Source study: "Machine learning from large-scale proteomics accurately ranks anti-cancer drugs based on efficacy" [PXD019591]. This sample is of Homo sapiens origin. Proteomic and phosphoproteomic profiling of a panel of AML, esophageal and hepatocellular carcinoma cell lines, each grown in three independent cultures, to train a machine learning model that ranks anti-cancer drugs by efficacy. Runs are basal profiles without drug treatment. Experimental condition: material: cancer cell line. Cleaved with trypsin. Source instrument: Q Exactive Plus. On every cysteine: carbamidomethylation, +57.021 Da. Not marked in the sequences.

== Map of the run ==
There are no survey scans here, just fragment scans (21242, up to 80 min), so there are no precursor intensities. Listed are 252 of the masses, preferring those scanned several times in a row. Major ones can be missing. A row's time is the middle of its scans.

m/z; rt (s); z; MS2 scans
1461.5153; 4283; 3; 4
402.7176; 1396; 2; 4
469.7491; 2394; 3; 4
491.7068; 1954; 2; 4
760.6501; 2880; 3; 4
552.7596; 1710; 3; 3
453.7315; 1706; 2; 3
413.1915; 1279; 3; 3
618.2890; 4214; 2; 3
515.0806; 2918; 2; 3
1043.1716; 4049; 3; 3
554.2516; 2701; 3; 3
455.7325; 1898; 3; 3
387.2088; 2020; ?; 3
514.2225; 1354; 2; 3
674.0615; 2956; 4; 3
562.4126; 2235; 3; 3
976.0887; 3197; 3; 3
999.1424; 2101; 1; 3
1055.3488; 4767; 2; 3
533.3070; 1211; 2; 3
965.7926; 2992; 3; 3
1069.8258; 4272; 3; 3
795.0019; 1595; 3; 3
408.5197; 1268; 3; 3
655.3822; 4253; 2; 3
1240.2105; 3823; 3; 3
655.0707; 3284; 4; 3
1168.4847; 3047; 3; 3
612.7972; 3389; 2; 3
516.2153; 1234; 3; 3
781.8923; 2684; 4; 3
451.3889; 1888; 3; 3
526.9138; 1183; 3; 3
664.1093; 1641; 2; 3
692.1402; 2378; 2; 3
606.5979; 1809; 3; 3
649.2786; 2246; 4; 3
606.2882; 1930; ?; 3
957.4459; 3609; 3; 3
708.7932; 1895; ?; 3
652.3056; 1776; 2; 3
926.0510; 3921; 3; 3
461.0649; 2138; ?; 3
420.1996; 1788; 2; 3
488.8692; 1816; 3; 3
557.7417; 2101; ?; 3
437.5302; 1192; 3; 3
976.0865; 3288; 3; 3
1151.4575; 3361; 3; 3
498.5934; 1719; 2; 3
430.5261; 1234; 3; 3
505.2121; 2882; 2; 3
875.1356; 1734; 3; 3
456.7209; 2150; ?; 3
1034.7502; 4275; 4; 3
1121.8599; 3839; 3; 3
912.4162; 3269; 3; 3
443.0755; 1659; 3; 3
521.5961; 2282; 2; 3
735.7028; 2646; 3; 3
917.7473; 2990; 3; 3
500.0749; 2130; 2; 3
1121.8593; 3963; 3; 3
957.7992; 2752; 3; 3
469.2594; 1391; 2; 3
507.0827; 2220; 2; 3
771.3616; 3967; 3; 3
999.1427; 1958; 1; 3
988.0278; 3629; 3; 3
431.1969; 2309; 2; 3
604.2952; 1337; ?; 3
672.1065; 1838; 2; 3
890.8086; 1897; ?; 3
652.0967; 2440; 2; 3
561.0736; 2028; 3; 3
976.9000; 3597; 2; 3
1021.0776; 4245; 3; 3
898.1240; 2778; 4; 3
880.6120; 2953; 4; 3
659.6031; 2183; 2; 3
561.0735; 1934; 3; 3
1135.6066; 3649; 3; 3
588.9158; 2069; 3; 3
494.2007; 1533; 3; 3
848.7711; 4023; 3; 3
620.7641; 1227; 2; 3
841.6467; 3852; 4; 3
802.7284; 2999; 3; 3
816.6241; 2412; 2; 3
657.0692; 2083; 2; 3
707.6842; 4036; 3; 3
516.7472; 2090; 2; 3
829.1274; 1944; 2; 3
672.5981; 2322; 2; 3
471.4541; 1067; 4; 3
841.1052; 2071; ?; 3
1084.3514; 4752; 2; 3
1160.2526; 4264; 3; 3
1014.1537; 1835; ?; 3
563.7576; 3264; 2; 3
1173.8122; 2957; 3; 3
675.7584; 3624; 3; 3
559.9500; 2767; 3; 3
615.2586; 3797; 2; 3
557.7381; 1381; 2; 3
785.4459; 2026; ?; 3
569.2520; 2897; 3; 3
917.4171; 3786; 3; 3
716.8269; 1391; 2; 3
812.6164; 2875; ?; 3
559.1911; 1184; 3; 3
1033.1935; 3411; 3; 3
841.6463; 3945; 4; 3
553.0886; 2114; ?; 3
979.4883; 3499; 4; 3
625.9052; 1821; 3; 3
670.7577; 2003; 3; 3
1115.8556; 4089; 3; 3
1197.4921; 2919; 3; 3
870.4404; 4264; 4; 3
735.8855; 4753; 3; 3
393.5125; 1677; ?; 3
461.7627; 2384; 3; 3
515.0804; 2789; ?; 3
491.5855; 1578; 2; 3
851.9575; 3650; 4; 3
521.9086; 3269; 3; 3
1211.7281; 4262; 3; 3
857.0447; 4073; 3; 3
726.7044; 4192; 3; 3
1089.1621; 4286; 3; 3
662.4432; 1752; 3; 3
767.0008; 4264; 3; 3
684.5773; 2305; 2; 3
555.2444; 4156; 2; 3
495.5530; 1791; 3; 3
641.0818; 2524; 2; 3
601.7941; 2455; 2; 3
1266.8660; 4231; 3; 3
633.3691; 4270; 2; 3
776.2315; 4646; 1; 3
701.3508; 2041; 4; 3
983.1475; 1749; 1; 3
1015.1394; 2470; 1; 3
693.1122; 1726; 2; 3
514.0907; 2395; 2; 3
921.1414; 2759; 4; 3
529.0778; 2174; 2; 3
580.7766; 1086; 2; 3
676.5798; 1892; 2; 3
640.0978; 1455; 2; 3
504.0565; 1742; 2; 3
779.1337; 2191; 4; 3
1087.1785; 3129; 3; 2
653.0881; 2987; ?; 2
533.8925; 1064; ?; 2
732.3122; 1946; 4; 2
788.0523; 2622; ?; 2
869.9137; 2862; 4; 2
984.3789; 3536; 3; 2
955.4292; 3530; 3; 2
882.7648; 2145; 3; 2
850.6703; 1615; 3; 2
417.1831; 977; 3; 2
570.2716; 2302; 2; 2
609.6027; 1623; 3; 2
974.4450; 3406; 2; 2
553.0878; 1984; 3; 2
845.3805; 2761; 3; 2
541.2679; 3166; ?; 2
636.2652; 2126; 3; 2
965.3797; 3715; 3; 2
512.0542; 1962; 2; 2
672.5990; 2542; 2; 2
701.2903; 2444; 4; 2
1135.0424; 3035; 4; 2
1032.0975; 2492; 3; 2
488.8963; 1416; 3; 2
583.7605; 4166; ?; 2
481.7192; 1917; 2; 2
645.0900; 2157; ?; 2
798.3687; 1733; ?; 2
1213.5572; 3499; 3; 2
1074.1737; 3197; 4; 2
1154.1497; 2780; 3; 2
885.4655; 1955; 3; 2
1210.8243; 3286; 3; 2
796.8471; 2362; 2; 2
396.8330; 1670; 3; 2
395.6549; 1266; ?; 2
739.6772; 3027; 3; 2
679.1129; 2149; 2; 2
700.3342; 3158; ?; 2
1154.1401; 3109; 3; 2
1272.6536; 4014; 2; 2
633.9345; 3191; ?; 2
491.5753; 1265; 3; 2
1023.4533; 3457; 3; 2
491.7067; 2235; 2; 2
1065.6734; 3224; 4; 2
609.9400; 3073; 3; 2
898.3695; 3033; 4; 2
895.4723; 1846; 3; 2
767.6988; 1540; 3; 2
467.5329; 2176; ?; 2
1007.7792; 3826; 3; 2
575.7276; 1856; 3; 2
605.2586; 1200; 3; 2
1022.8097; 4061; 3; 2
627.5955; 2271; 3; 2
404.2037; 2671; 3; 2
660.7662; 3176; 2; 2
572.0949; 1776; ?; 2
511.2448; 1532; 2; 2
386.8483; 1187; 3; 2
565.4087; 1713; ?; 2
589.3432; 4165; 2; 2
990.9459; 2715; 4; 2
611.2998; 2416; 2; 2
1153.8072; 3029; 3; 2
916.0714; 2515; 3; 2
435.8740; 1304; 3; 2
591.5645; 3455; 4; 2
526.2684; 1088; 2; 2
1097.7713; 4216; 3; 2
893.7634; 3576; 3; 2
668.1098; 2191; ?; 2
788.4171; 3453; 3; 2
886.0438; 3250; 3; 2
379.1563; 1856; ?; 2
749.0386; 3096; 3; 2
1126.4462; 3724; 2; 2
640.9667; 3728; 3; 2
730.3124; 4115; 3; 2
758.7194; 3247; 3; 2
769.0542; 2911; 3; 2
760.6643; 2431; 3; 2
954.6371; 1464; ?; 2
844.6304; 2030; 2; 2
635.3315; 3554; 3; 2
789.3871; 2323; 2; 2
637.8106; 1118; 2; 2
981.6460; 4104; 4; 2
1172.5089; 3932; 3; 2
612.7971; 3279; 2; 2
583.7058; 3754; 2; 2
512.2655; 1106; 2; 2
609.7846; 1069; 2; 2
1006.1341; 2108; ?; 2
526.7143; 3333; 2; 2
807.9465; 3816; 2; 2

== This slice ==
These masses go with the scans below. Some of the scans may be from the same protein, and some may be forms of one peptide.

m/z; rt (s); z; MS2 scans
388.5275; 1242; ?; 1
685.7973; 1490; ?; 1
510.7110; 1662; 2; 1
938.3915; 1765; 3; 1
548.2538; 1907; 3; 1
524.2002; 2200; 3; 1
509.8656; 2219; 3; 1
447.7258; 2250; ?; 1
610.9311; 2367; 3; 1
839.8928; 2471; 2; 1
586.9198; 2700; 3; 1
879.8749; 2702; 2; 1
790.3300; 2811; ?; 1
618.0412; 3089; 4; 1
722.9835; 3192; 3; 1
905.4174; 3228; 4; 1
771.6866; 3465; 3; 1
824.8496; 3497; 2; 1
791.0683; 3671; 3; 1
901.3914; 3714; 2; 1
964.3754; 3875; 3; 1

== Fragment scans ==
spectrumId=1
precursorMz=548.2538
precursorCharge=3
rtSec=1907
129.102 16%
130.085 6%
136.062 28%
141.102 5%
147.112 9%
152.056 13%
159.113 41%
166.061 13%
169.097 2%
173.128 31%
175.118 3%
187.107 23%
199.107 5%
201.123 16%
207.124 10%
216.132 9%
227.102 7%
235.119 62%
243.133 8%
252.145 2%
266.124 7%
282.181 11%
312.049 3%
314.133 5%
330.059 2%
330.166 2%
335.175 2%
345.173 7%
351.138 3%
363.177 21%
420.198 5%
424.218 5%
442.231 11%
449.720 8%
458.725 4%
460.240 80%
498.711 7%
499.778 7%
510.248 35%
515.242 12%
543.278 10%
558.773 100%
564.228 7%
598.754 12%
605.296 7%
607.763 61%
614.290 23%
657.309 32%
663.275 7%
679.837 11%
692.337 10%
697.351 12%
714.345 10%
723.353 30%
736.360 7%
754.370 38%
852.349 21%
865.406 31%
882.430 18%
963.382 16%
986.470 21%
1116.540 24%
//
Best match: VSLEPHQGPGT[Phospho]PESK
Est. probability: 90%
Fragment matches: 129.102 -> y1-18 | 130.085 -> y1-17 | 147.112 -> y1 | 159.113 -> a2 | 169.097 -> b2-18 | 173.128 -> int. SL-28 | 187.107 -> b2 | 199.107 -> int. EP-28 | 201.123 -> int. SL | 207.124 -> int. PH-28 | 216.132 -> y2-18 | 227.102 -> int. EP | 235.119 -> int. PH | 243.133 -> int. LE | 266.124 -> int. HQ | 282.181 -> b3-18 | 314.133 -> int. PES | 330.166 -> int. SLE | 345.173 -> y3-18 | 363.177 -> int. PHQ | 420.198 -> int. PHQG | 442.231 -> y4-18 | 460.240 -> y4 | 510.248 -> y10-98^2 | 543.278 -> y5-98 | 558.773 -> y11-98^2 | 598.754 -> y11-18^2 | 607.763 -> y11^2 | 663.275 -> y12-18^2 | 679.837 -> y13-98^2 | 697.351 -> y7-98 | 723.353 -> y14-98^2 | 754.370 -> y8-98 | 852.349 -> y8 | 882.430 -> y9-98 | 963.382 -> y9-17 | 1116.540 -> y11-98

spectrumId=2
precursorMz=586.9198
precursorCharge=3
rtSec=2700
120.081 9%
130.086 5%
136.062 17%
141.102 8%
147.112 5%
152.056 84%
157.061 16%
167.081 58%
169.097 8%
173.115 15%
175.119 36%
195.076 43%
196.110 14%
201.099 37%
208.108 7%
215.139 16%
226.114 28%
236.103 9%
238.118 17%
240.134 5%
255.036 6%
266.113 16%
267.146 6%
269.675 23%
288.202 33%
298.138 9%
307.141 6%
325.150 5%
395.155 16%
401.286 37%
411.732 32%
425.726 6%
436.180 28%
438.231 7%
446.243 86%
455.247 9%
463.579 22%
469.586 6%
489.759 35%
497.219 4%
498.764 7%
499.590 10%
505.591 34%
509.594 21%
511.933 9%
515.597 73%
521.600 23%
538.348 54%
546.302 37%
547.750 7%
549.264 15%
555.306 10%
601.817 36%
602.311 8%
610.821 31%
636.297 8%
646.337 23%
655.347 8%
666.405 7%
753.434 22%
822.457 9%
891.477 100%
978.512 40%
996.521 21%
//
Best match: SS[Phospho]PAELSSS[Phospho]SQHLLR
Est. probability: 70%
Also possible: S[Phospho]SPAELSSS[Phospho]SQHLLR, 20%
Fragment matches for the first candidate: 157.061 -> b2-98 | 175.119 -> y1 | 255.036 -> b2 | 269.675 -> y4^2 | 288.202 -> y2 | 298.138 -> int. PAE | 325.150 -> b4-98 | 401.286 -> y3 | 411.732 -> y7-98^2 | 455.247 -> y8-98^2 | 498.764 -> y9-98^2 | 538.348 -> y4 | 547.750 -> y9^2 | 555.306 -> y10-98^2 | 655.347 -> y12-98^2 | 666.405 -> y5 | 753.434 -> y6 | 822.457 -> y7-98 | 996.521 -> y9-98

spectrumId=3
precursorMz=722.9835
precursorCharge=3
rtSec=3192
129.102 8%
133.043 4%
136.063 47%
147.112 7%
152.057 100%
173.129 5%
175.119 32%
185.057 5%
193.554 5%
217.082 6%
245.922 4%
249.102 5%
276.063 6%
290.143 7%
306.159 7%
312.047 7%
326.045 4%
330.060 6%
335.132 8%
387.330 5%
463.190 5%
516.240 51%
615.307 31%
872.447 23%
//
Best match: QPSGAGLCDIS[Phospho]EGTVVPEDR
Est. probability: 60%
Also possible: QPS[Phospho]GAGLCDISEGTVVPEDR, 30%
Fragment matches for the first candidate: 133.043 -> immonium C(cam) | 175.119 -> y1 | 290.143 -> y2 | 516.240 -> y4 | 615.307 -> y5 | 872.447 -> y8

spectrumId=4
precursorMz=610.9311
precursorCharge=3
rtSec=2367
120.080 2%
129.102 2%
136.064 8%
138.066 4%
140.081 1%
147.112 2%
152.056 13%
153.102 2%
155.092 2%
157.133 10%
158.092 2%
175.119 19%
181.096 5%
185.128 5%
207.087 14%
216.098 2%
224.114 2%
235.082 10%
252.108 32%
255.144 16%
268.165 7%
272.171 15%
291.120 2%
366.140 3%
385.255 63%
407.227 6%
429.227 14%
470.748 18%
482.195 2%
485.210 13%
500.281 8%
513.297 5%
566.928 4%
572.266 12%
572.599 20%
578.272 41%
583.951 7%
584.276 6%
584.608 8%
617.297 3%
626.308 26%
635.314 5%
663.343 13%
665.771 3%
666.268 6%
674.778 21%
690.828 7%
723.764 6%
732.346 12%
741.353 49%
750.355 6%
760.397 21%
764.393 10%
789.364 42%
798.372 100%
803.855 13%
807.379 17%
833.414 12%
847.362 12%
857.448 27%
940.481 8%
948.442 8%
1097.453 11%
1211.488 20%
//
Best match: HNTEFRDS[Phospho]TYDLPR
Est. probability: 99%
Fragment matches: 120.080 -> immonium F | 158.092 -> y1-17 | 175.119 -> y1 | 216.098 -> int. NT | 224.114 -> a2 | 235.082 -> b2-17 | 252.108 -> b2 | 255.144 -> y2-17 | 272.171 -> y2 | 385.255 -> y3 | 482.195 -> b4 | 485.210 -> b8-98^2 | 500.281 -> y4 | 578.272 -> precursor-98^3 | 626.308 -> y10-98^2 | 663.343 -> y5 | 674.778 -> b11-98^2 | 690.828 -> y11-98^2 | 723.764 -> b11^2 | 741.353 -> y12-98^2 | 764.393 -> y6 | 798.372 -> y13-98^2 | 833.414 -> y7-98 | 847.362 -> y13^2 | 948.442 -> y8-98

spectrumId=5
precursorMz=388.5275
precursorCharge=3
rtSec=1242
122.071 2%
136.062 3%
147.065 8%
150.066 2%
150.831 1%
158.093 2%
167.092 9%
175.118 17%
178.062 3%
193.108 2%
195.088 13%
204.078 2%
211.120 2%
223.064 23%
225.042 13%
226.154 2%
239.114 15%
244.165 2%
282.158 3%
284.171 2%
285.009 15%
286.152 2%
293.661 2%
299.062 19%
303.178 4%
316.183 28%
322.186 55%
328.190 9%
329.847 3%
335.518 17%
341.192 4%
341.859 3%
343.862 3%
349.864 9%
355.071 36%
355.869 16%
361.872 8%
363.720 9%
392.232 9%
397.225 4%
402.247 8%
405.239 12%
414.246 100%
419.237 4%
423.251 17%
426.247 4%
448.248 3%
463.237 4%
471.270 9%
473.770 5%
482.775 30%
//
Best match: THTRVS[Phospho]VQR
Est. probability: 95%
Also possible: THT[Phospho]RVSVQR, 5%
Fragment matches for the first candidate: 158.093 -> y1-17 | 175.118 -> y1 | 211.120 -> a2 | 239.114 -> b2 | 286.152 -> y2-17 | 303.178 -> y2 | 355.869 -> precursor-98^3 | 363.720 -> y6-98^2 | 402.247 -> y3 | 414.246 -> y7-98^2 | 463.237 -> y7^2 | 471.270 -> y4-98 | 482.775 -> y8-98^2

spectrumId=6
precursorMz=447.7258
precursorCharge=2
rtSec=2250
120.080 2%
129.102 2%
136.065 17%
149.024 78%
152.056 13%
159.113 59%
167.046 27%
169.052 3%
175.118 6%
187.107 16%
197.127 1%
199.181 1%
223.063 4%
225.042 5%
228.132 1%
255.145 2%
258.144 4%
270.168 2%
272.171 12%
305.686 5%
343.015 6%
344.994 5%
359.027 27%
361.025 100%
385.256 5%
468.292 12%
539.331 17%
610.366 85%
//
Best match: SVAAT[Phospho]IPR
Est. probability: 99%
Fragment matches: 159.113 -> a2 | 175.118 -> y1 | 187.107 -> b2 | 255.145 -> y2-17 | 258.144 -> b3 | 270.168 -> y5-98^2 | 272.171 -> y2 | 305.686 -> y6-98^2 | 385.256 -> y3 | 468.292 -> y4-98 | 539.331 -> y5-98 | 610.366 -> y6-98

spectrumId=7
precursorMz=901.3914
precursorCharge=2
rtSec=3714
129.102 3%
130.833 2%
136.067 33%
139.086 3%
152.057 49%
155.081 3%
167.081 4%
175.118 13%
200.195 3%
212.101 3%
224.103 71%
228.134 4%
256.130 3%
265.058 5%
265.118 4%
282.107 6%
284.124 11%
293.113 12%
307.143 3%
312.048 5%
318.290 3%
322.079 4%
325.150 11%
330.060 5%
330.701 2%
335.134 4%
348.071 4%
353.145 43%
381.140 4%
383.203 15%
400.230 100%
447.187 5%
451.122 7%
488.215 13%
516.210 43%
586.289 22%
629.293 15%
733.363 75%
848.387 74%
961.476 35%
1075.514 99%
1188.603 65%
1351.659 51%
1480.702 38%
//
Best match: S[Phospho]PGEYINIDFGEPGAR
Est. probability: 99%
Fragment matches: 155.081 -> int. PG | 167.081 -> b2-98 | 175.118 -> y1 | 224.103 -> b3-98 | 228.134 -> int. IN | 265.058 -> b2 | 265.118 -> int. EY-28 | 284.124 -> int. PGE | 293.113 -> int. EY | 322.079 -> b3 | 353.145 -> b4-98 | 383.203 -> y4-17 | 400.230 -> y4 | 447.187 -> int. PGEY | 451.122 -> b4 | 516.210 -> b5-98 | 586.289 -> y6 | 629.293 -> b6-98 | 733.363 -> y7 | 848.387 -> y8 | 961.476 -> y9 | 1075.514 -> y10 | 1188.603 -> y11 | 1351.659 -> y12 | 1480.702 -> y13

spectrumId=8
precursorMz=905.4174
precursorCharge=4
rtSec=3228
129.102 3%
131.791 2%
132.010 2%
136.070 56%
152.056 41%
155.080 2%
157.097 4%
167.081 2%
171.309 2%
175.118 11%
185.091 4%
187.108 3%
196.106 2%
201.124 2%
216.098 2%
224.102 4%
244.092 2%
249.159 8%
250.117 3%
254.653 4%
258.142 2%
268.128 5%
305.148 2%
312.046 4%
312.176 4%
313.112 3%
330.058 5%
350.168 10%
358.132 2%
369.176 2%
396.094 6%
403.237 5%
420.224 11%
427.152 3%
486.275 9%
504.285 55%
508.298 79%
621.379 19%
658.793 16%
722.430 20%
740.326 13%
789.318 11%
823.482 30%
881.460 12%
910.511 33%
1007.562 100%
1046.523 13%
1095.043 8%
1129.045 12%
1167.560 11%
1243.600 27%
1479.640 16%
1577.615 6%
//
Best match: AGDNSQSVYIPMS[Phospho]PGAHHFDSLGYPSTTLPVHR
Est. probability: 85%
Also possible: something else, 15%
Fragment matches: 155.080 -> int. PG | 157.097 -> int. PS-28 | 167.081 -> int. PS-18 | 175.118 -> y1 | 185.091 -> int. PS | 187.108 -> int. SV | 201.124 -> int. SL | 216.098 -> a3 | 244.092 -> b3 | 254.653 -> y4^2 | 258.142 -> int. SLG | 312.176 -> y2 | 350.168 -> int. SVY | 358.132 -> b4 | 403.237 -> y7-18^2 | 427.152 -> b5-18 | 504.285 -> y9^2 | 508.298 -> y4 | 621.379 -> y5 | 722.430 -> y6 | 823.482 -> y7 | 910.511 -> y8 | 1007.562 -> y9 | 1046.523 -> y19^2 | 1095.043 -> y20^2 | 1243.600 -> y23-98^2

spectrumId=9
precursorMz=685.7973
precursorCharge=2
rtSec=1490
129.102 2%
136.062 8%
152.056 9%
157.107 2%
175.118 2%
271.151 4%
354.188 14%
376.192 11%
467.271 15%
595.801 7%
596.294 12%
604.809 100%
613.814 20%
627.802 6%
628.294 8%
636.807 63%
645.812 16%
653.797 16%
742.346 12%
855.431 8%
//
Best match: RNT[Phospho]LPAM[Oxidation]DNSR
Est. probability: 99%
Fragment matches: 157.107 -> y1-18 | 175.118 -> y1 | 271.151 -> b2 | 354.188 -> b3-98 | 376.192 -> y3 | 467.271 -> b4-98 | 636.807 -> precursor-98^2 | 653.797 -> precursor-64^2 | 742.346 -> y7-64 | 855.431 -> y8-64

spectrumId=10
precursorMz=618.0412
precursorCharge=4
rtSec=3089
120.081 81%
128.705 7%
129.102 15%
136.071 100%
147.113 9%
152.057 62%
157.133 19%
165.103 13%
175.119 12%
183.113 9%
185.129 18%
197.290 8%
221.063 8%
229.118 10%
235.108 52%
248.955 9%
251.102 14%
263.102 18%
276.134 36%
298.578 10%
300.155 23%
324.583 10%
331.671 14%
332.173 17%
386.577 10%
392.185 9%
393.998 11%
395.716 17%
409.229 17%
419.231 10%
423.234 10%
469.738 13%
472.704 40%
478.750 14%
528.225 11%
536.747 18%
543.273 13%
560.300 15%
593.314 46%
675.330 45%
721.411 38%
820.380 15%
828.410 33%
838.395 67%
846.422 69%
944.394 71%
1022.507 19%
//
Best match: KSTGSVDYLALDFQPSS[Phospho]PSPHR
Est. probability: 85%
Also possible: something else, 15%
Fragment matches: 120.081 -> immonium F | 157.133 -> int. LA-28 | 175.119 -> y1 | 185.129 -> int. LA | 229.118 -> int. LD | 235.108 -> int. DF-28 | 263.102 -> int. DF | 276.134 -> int. FQ | 300.155 -> b3-17 | 331.671 -> y6-98^2 | 409.229 -> y3 | 472.704 -> y8^2 | 528.225 -> y9-17^2 | 543.273 -> b6-17 | 560.300 -> b6 | 593.314 -> y5 | 675.330 -> b7 | 820.380 -> b8-18 | 838.395 -> b8 | 846.422 -> y8-98 | 944.394 -> y8 | 1022.507 -> b10

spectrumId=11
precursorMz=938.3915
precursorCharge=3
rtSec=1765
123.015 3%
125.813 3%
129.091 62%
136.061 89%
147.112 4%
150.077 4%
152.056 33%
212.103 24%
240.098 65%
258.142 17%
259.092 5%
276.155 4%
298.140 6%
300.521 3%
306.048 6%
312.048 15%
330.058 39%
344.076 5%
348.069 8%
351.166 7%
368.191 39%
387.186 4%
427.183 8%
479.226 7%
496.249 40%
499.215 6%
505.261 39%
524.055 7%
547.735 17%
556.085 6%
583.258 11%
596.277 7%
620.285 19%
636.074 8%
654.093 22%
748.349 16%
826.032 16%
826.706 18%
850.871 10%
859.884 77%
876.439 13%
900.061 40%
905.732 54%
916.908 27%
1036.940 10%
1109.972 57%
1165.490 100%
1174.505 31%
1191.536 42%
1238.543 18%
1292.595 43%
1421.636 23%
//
Best match: [Acetyl]-S[Phospho]QKQEEENPAEETGEEKQDTQEK
Est. probability: 99%
Fragment matches: 147.112 -> y1 | 212.103 -> int. NP | 240.098 -> b2-98 | 258.142 -> y2-18 | 259.092 -> int. EE | 276.155 -> y2 | 298.140 -> int. PAE | 368.191 -> b3-98 | 387.186 -> y3-17 | 427.183 -> int. PAEE | 496.249 -> b4-98 | 499.215 -> b8-98^2 | 505.261 -> y4 | 547.735 -> b9-98^2 | 583.258 -> b10-98^2 | 596.277 -> y10^2 | 620.285 -> y5 | 748.349 -> y6 | 826.032 -> y21^3 | 850.871 -> y15-18^2 | 859.884 -> y15^2 | 876.439 -> y7 | 905.732 -> precursor-98^3 | 916.908 -> y16^2 | 1036.940 -> y18-18^2 | 1174.505 -> y20^2 | 1191.536 -> y10 | 1238.543 -> y21^2 | 1292.595 -> y11 | 1421.636 -> y12

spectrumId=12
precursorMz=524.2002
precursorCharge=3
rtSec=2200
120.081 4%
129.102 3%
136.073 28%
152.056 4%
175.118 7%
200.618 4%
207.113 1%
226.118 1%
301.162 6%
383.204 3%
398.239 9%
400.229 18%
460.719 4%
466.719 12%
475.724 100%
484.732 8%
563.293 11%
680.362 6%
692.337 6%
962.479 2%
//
Best match: AS[Phospho]SCETYEYPQR
Est. probability: 25%
Also possible: ASS[Phospho]CETYEYPQR, 25%; ASSCETY[Phospho]EYPQR, 20%; ASSCET[Phospho]YEYPQR, 15%
Fragment matches for the first candidate: 136.073 -> immonium Y | 175.118 -> y1 | 200.618 -> y3^2 | 383.204 -> y3-17 | 400.229 -> y3 | 563.293 -> y4 | 692.337 -> y5

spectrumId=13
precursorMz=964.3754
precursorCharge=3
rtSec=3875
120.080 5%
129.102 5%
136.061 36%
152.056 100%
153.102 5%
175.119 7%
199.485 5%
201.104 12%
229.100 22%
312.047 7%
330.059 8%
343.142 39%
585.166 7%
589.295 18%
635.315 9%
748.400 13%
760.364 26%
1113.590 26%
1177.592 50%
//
Best match: S[Phospho]DSTNS[Phospho]EDNYVPMNPGSSTLLAM[Oxidation]ER
Est. probability: 15%
Also possible: S[Phospho]DS[Phospho]TNSEDNYVPMNPGSSTLLAM[Oxidation]ER, 15%; SDS[Phospho]TNS[Phospho]EDNYVPMNPGSSTLLAM[Oxidation]ER, 15%; S[Phospho]DST[Phospho]NSEDNYVPMNPGSSTLLAM[Oxidation]ER, 10%; something else, 45%
Fragment matches for the first candidate: 175.119 -> y1 | 343.142 -> int. PMN | 589.295 -> y11^2 | 635.315 -> y5 | 748.400 -> y6 | 760.364 -> y14^2 | 1113.590 -> y11-64 | 1177.592 -> y11

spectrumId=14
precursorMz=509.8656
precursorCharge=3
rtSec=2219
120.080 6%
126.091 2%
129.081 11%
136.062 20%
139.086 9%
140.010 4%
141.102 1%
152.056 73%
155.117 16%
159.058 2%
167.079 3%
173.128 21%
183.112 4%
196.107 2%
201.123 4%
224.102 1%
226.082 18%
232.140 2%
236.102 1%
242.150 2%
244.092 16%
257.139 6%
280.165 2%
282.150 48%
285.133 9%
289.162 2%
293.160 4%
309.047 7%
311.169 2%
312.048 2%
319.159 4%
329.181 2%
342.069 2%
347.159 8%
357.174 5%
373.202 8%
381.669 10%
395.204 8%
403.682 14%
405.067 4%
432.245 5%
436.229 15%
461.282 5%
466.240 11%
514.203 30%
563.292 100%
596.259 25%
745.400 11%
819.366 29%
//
Best match: HFNDPGS[Phospho]PCFNR
Est. probability: 99%
Fragment matches: 120.080 -> immonium F | 257.139 -> a2 | 285.133 -> b2 | 289.162 -> y2 | 347.159 -> y5^2 | 381.669 -> y6-98^2 | 436.229 -> y3 | 514.203 -> b4 | 596.259 -> y4

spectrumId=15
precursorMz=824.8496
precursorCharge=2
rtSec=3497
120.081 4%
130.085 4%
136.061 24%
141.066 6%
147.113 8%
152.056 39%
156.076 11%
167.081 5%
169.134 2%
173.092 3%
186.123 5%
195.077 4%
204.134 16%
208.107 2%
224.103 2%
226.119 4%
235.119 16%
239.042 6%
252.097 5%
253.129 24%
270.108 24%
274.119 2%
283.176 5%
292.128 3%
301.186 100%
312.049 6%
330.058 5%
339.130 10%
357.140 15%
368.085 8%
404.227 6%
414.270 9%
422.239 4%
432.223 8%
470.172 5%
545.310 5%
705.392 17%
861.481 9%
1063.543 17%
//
Best match: S[Phospho]AESMSDGVGSFLPGK
Est. probability: 99%
Fragment matches: 120.081 -> immonium F | 130.085 -> y1-17 | 141.066 -> b2-98 | 147.113 -> y1 | 186.123 -> y2-18 | 204.134 -> y2 | 239.042 -> b2 | 270.108 -> b3-98 | 274.119 -> int. GSF-18 | 283.176 -> y3-18 | 292.128 -> int. GSF | 301.186 -> y3 | 357.140 -> b4-98 | 368.085 -> b3 | 414.270 -> y4 | 422.239 -> y9-18^2 | 705.392 -> y7 | 861.481 -> y9 | 1063.543 -> y11

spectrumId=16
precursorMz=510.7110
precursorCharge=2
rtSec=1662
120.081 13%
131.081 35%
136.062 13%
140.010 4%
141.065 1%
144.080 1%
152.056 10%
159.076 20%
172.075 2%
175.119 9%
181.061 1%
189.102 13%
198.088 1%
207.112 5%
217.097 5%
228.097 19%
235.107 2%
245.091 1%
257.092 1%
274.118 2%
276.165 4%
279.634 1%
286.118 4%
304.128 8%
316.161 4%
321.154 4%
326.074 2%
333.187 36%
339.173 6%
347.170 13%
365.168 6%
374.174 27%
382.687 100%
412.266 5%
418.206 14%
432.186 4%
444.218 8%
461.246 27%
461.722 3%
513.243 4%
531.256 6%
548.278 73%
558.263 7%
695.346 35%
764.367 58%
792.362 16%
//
Best match: SAS[Phospho]FSQGTR
Est. probability: 99%
Fragment matches: 120.081 -> immonium F | 131.081 -> a2 | 141.065 -> b2-18 | 159.076 -> b2 | 175.119 -> y1 | 207.112 -> int. FS-28 | 217.097 -> int. FS-18 | 228.097 -> b3-98 | 235.107 -> int. FS | 276.165 -> y2 | 316.161 -> y3-17 | 326.074 -> b3 | 333.187 -> y3 | 339.173 -> y6-18^2 | 382.687 -> y7-98^2 | 418.206 -> y8-98^2 | 444.218 -> y4-17 | 461.246 -> y4 | 461.722 -> precursor-98^2 | 531.256 -> y5-17 | 548.278 -> y5 | 695.346 -> y6 | 764.367 -> y7-98

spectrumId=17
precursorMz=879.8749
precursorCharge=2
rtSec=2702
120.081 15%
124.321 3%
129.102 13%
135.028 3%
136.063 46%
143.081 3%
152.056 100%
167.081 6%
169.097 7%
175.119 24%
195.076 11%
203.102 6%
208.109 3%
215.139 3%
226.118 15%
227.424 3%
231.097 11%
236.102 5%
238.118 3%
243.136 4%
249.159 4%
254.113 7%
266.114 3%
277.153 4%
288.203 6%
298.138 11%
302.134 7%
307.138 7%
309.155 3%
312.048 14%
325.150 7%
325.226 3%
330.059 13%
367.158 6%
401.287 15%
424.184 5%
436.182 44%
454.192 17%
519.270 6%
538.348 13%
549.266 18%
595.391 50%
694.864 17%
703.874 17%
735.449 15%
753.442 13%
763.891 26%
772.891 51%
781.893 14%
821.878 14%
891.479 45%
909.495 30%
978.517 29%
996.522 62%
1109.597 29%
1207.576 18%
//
Best match: SS[Phospho]PAELSSS[Phospho]SQHLLR
Est. probability: 35%
Also possible: S[Phospho]SPAELSSS[Phospho]SQHLLR, 35%; SS[Phospho]PAELSS[Phospho]SSQHLLR, 10%; S[Phospho]SPAELSS[Phospho]SSQHLLR, 10%
Fragment matches for the first candidate: 175.119 -> y1 | 254.113 -> b3-98 | 288.203 -> y2 | 298.138 -> int. PAE | 325.150 -> b4-98 | 401.287 -> y3 | 454.192 -> b5-98 | 538.348 -> y4 | 703.874 -> y13-98^2 | 753.442 -> y6 | 909.495 -> y8-98 | 996.522 -> y9-98 | 1109.597 -> y10-98 | 1207.576 -> y10

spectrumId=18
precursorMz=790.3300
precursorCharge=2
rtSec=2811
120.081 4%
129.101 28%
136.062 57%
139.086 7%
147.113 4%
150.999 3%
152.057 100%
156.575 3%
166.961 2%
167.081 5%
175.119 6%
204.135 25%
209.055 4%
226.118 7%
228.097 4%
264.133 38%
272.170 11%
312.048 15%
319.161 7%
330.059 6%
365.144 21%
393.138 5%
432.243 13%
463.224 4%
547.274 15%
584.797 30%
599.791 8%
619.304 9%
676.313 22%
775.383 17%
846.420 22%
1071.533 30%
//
Best match: EDS[Phospho]PPQAVEDLDGK
Est. probability: 99%
Fragment matches: 129.101 -> y1-18 | 147.113 -> y1 | 204.135 -> y2 | 319.161 -> y3 | 432.243 -> y4 | 547.274 -> y5 | 584.797 -> y11^2 | 619.304 -> y12-98^2 | 676.313 -> y6 | 775.383 -> y7 | 846.420 -> y8 | 1071.533 -> y10

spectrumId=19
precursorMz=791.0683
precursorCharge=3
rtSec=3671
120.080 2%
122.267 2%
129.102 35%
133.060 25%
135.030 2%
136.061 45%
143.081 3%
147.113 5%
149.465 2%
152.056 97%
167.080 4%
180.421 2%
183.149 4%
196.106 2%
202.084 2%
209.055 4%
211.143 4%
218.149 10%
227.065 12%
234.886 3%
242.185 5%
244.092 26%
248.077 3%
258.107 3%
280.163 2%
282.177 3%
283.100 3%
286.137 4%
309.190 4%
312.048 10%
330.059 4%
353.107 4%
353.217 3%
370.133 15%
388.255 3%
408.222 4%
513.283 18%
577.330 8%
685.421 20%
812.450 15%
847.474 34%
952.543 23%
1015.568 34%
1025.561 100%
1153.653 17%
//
Best match: DQGS[Phospho]PLAAADVLKPQDSPLGLAK
Est. probability: 90%
Fragment matches: 129.102 -> y1-18 | 143.081 -> int. AA | 147.113 -> y1 | 183.149 -> int. PL-28 | 211.143 -> int. PL | 218.149 -> y2 | 227.065 -> b2-17 | 242.185 -> int. LK | 244.092 -> b2 | 258.107 -> int. AAD | 283.100 -> b3-18 | 286.137 -> int. ADV | 353.217 -> int. PLAA | 370.133 -> b4-98 | 388.255 -> y4 | 513.283 -> y10^2 | 577.330 -> y11^2 | 685.421 -> y7 | 847.474 -> y17^2 | 952.543 -> y19^2 | 1015.568 -> y21-98^2 | 1025.561 -> y10 | 1153.653 -> y11

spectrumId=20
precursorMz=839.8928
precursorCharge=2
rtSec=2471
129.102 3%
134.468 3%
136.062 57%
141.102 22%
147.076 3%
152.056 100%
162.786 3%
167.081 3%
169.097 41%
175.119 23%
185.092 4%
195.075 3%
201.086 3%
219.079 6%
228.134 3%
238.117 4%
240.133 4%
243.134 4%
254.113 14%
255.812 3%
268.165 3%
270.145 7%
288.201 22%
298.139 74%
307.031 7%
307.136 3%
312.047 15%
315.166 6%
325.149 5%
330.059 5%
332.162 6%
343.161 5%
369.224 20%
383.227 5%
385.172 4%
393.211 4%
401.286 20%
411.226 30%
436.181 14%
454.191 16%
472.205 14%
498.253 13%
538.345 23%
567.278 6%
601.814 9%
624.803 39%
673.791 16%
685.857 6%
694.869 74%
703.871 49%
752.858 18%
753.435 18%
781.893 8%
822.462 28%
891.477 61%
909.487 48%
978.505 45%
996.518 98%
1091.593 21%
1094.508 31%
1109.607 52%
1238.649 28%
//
Best match: SSPAELSSS[Phospho]SQHLLR
Est. probability: 95%
Fragment matches: 141.102 -> int. PA-28 | 147.076 -> a2 | 167.081 -> int. SP-18 | 169.097 -> int. PA | 175.119 -> y1 | 185.092 -> int. SP | 201.086 -> int. AE | 243.134 -> int. EL | 254.113 -> b3-18 | 288.201 -> y2 | 298.139 -> int. PAE | 315.166 -> a4 | 325.149 -> b4-18 | 343.161 -> b4 | 385.172 -> int. SPAE | 401.286 -> y3 | 411.226 -> int. PAEL | 454.191 -> b5-18 | 472.205 -> b5 | 498.253 -> int. PAELS | 538.345 -> y4 | 567.278 -> b6-18 | 703.871 -> y13-98^2 | 752.858 -> y13^2 | 753.435 -> y6 | 822.462 -> y7-98 | 909.487 -> y8-98 | 996.518 -> y9-98 | 1094.508 -> y9 | 1109.607 -> y10-98 | 1238.649 -> y11-98

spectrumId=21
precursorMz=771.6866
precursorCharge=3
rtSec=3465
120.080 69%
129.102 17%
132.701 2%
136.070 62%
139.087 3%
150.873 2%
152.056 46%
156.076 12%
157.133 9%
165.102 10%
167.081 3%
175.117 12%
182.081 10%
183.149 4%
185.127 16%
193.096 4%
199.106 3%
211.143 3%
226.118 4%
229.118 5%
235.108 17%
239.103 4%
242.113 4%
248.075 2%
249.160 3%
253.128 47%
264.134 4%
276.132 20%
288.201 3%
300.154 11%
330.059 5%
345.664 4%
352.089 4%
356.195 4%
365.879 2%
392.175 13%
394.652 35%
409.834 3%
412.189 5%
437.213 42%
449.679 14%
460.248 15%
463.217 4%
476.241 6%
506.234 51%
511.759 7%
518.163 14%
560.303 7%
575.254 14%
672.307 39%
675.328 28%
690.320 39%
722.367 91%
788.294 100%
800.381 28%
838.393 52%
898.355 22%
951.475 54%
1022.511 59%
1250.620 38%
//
Relative to scan 10, the neutral mass is about 156.10 Da lighter. Recurring here: scan 10's b6, b7, b8 and b10. Moved by the same mass, divided by the ion's charge: scan 10's y3 to 253.128 (y2 here), y5 to 437.213 (y4 here), y8 to 788.294 (y7 here), y8^2 to 394.652 (y7^2 here).
Best match: KSTGSVDYLALDFQPSS[Phospho]PSPH
Est. probability: 95%
Fragment matches: 120.080 -> immonium F | 156.076 -> y1 | 157.133 -> int. LA-28 | 185.127 -> int. LA | 199.106 -> b2-17 | 226.118 -> int. QP | 229.118 -> int. LD | 253.128 -> y2 | 276.132 -> int. FQ | 300.154 -> b3-17 | 345.664 -> y7-98^2 | 352.089 -> int. PSS[Phospho] | 356.195 -> b4-18 | 394.652 -> y7^2 | 437.213 -> y4 | 449.679 -> y8-18^2 | 463.217 -> int. DYLA | 476.241 -> b9^2 | 506.234 -> y5-98 | 511.759 -> b10^2 | 560.303 -> b6 | 675.328 -> b7 | 690.320 -> y7-98 | 788.294 -> y7 | 838.393 -> b8 | 951.475 -> b9 | 1022.511 -> b10 | 1250.620 -> b12

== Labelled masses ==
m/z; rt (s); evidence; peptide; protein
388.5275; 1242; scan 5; THTRVS[Phospho]VQR (site uncertain); RPS2
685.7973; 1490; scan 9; RNT[Phospho]LPAM[Oxidation]DNSR; GAB2
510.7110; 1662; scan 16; SAS[Phospho]FSQGTR; GAB2
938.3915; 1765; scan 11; [Acetyl]-S[Phospho]QKQEEENPAEETGEEKQDTQEK; ENSA
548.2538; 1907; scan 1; VSLEPHQGPGT[Phospho]PESK; NUMA1
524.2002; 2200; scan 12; AS[Phospho]SCETYEYPQR (site uncertain); GAB2
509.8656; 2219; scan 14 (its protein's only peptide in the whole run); HFNDPGS[Phospho]PCFNR; RNF14 (rests on one peptide)
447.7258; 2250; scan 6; SVAAT[Phospho]IPR; GAB2
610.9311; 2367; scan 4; HNTEFRDS[Phospho]TYDLPR; GAB2
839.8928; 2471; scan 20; SSPAELSSS[Phospho]SQHLLR; GAB2
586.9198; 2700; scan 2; SS[Phospho]PAELSSS[Phospho]SQHLLR (site uncertain); GAB2
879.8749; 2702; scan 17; SS[Phospho]PAELSSS[Phospho]SQHLLR (site uncertain); GAB2
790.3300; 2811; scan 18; EDS[Phospho]PPQAVEDLDGK; GATA1
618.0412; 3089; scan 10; KSTGSVDYLALDFQPSS[Phospho]PSPHR; GAB2
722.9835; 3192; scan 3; QPSGAGLCDIS[Phospho]EGTVVPEDR (site uncertain); STXBP5
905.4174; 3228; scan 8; AGDNSQSVYIPMS[Phospho]PGAHHFDSLGYPSTTLPVHR; GAB2
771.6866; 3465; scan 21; KSTGSVDYLALDFQPSS[Phospho]PSPH; GAB2
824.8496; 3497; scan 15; S[Phospho]AESMSDGVGSFLPGK; GAB2
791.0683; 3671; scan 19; DQGS[Phospho]PLAAADVLKPQDSPLGLAK; IRX1
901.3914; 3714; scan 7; S[Phospho]PGEYINIDFGEPGAR; IRS2
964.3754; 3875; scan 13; S[Phospho]DSTNS[Phospho]EDNYVPMNPGSSTLLAM[Oxidation]ER (only a guess); GAB2, if the peptide is right

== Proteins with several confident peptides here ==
- Scans 2, 4, 6, 8, 9, 10, 12, 15, 16, 17, 20 and 21: 10 peptides of GRB2-associated-binding protein 2 (GAB2, Q9UQC2). These scans cover residues 140-154, 208-216, 257-270, 381-399, 403-414, 422-437, 468-500 and 607-628 of its 676 residues. Scan 13 may belong here too.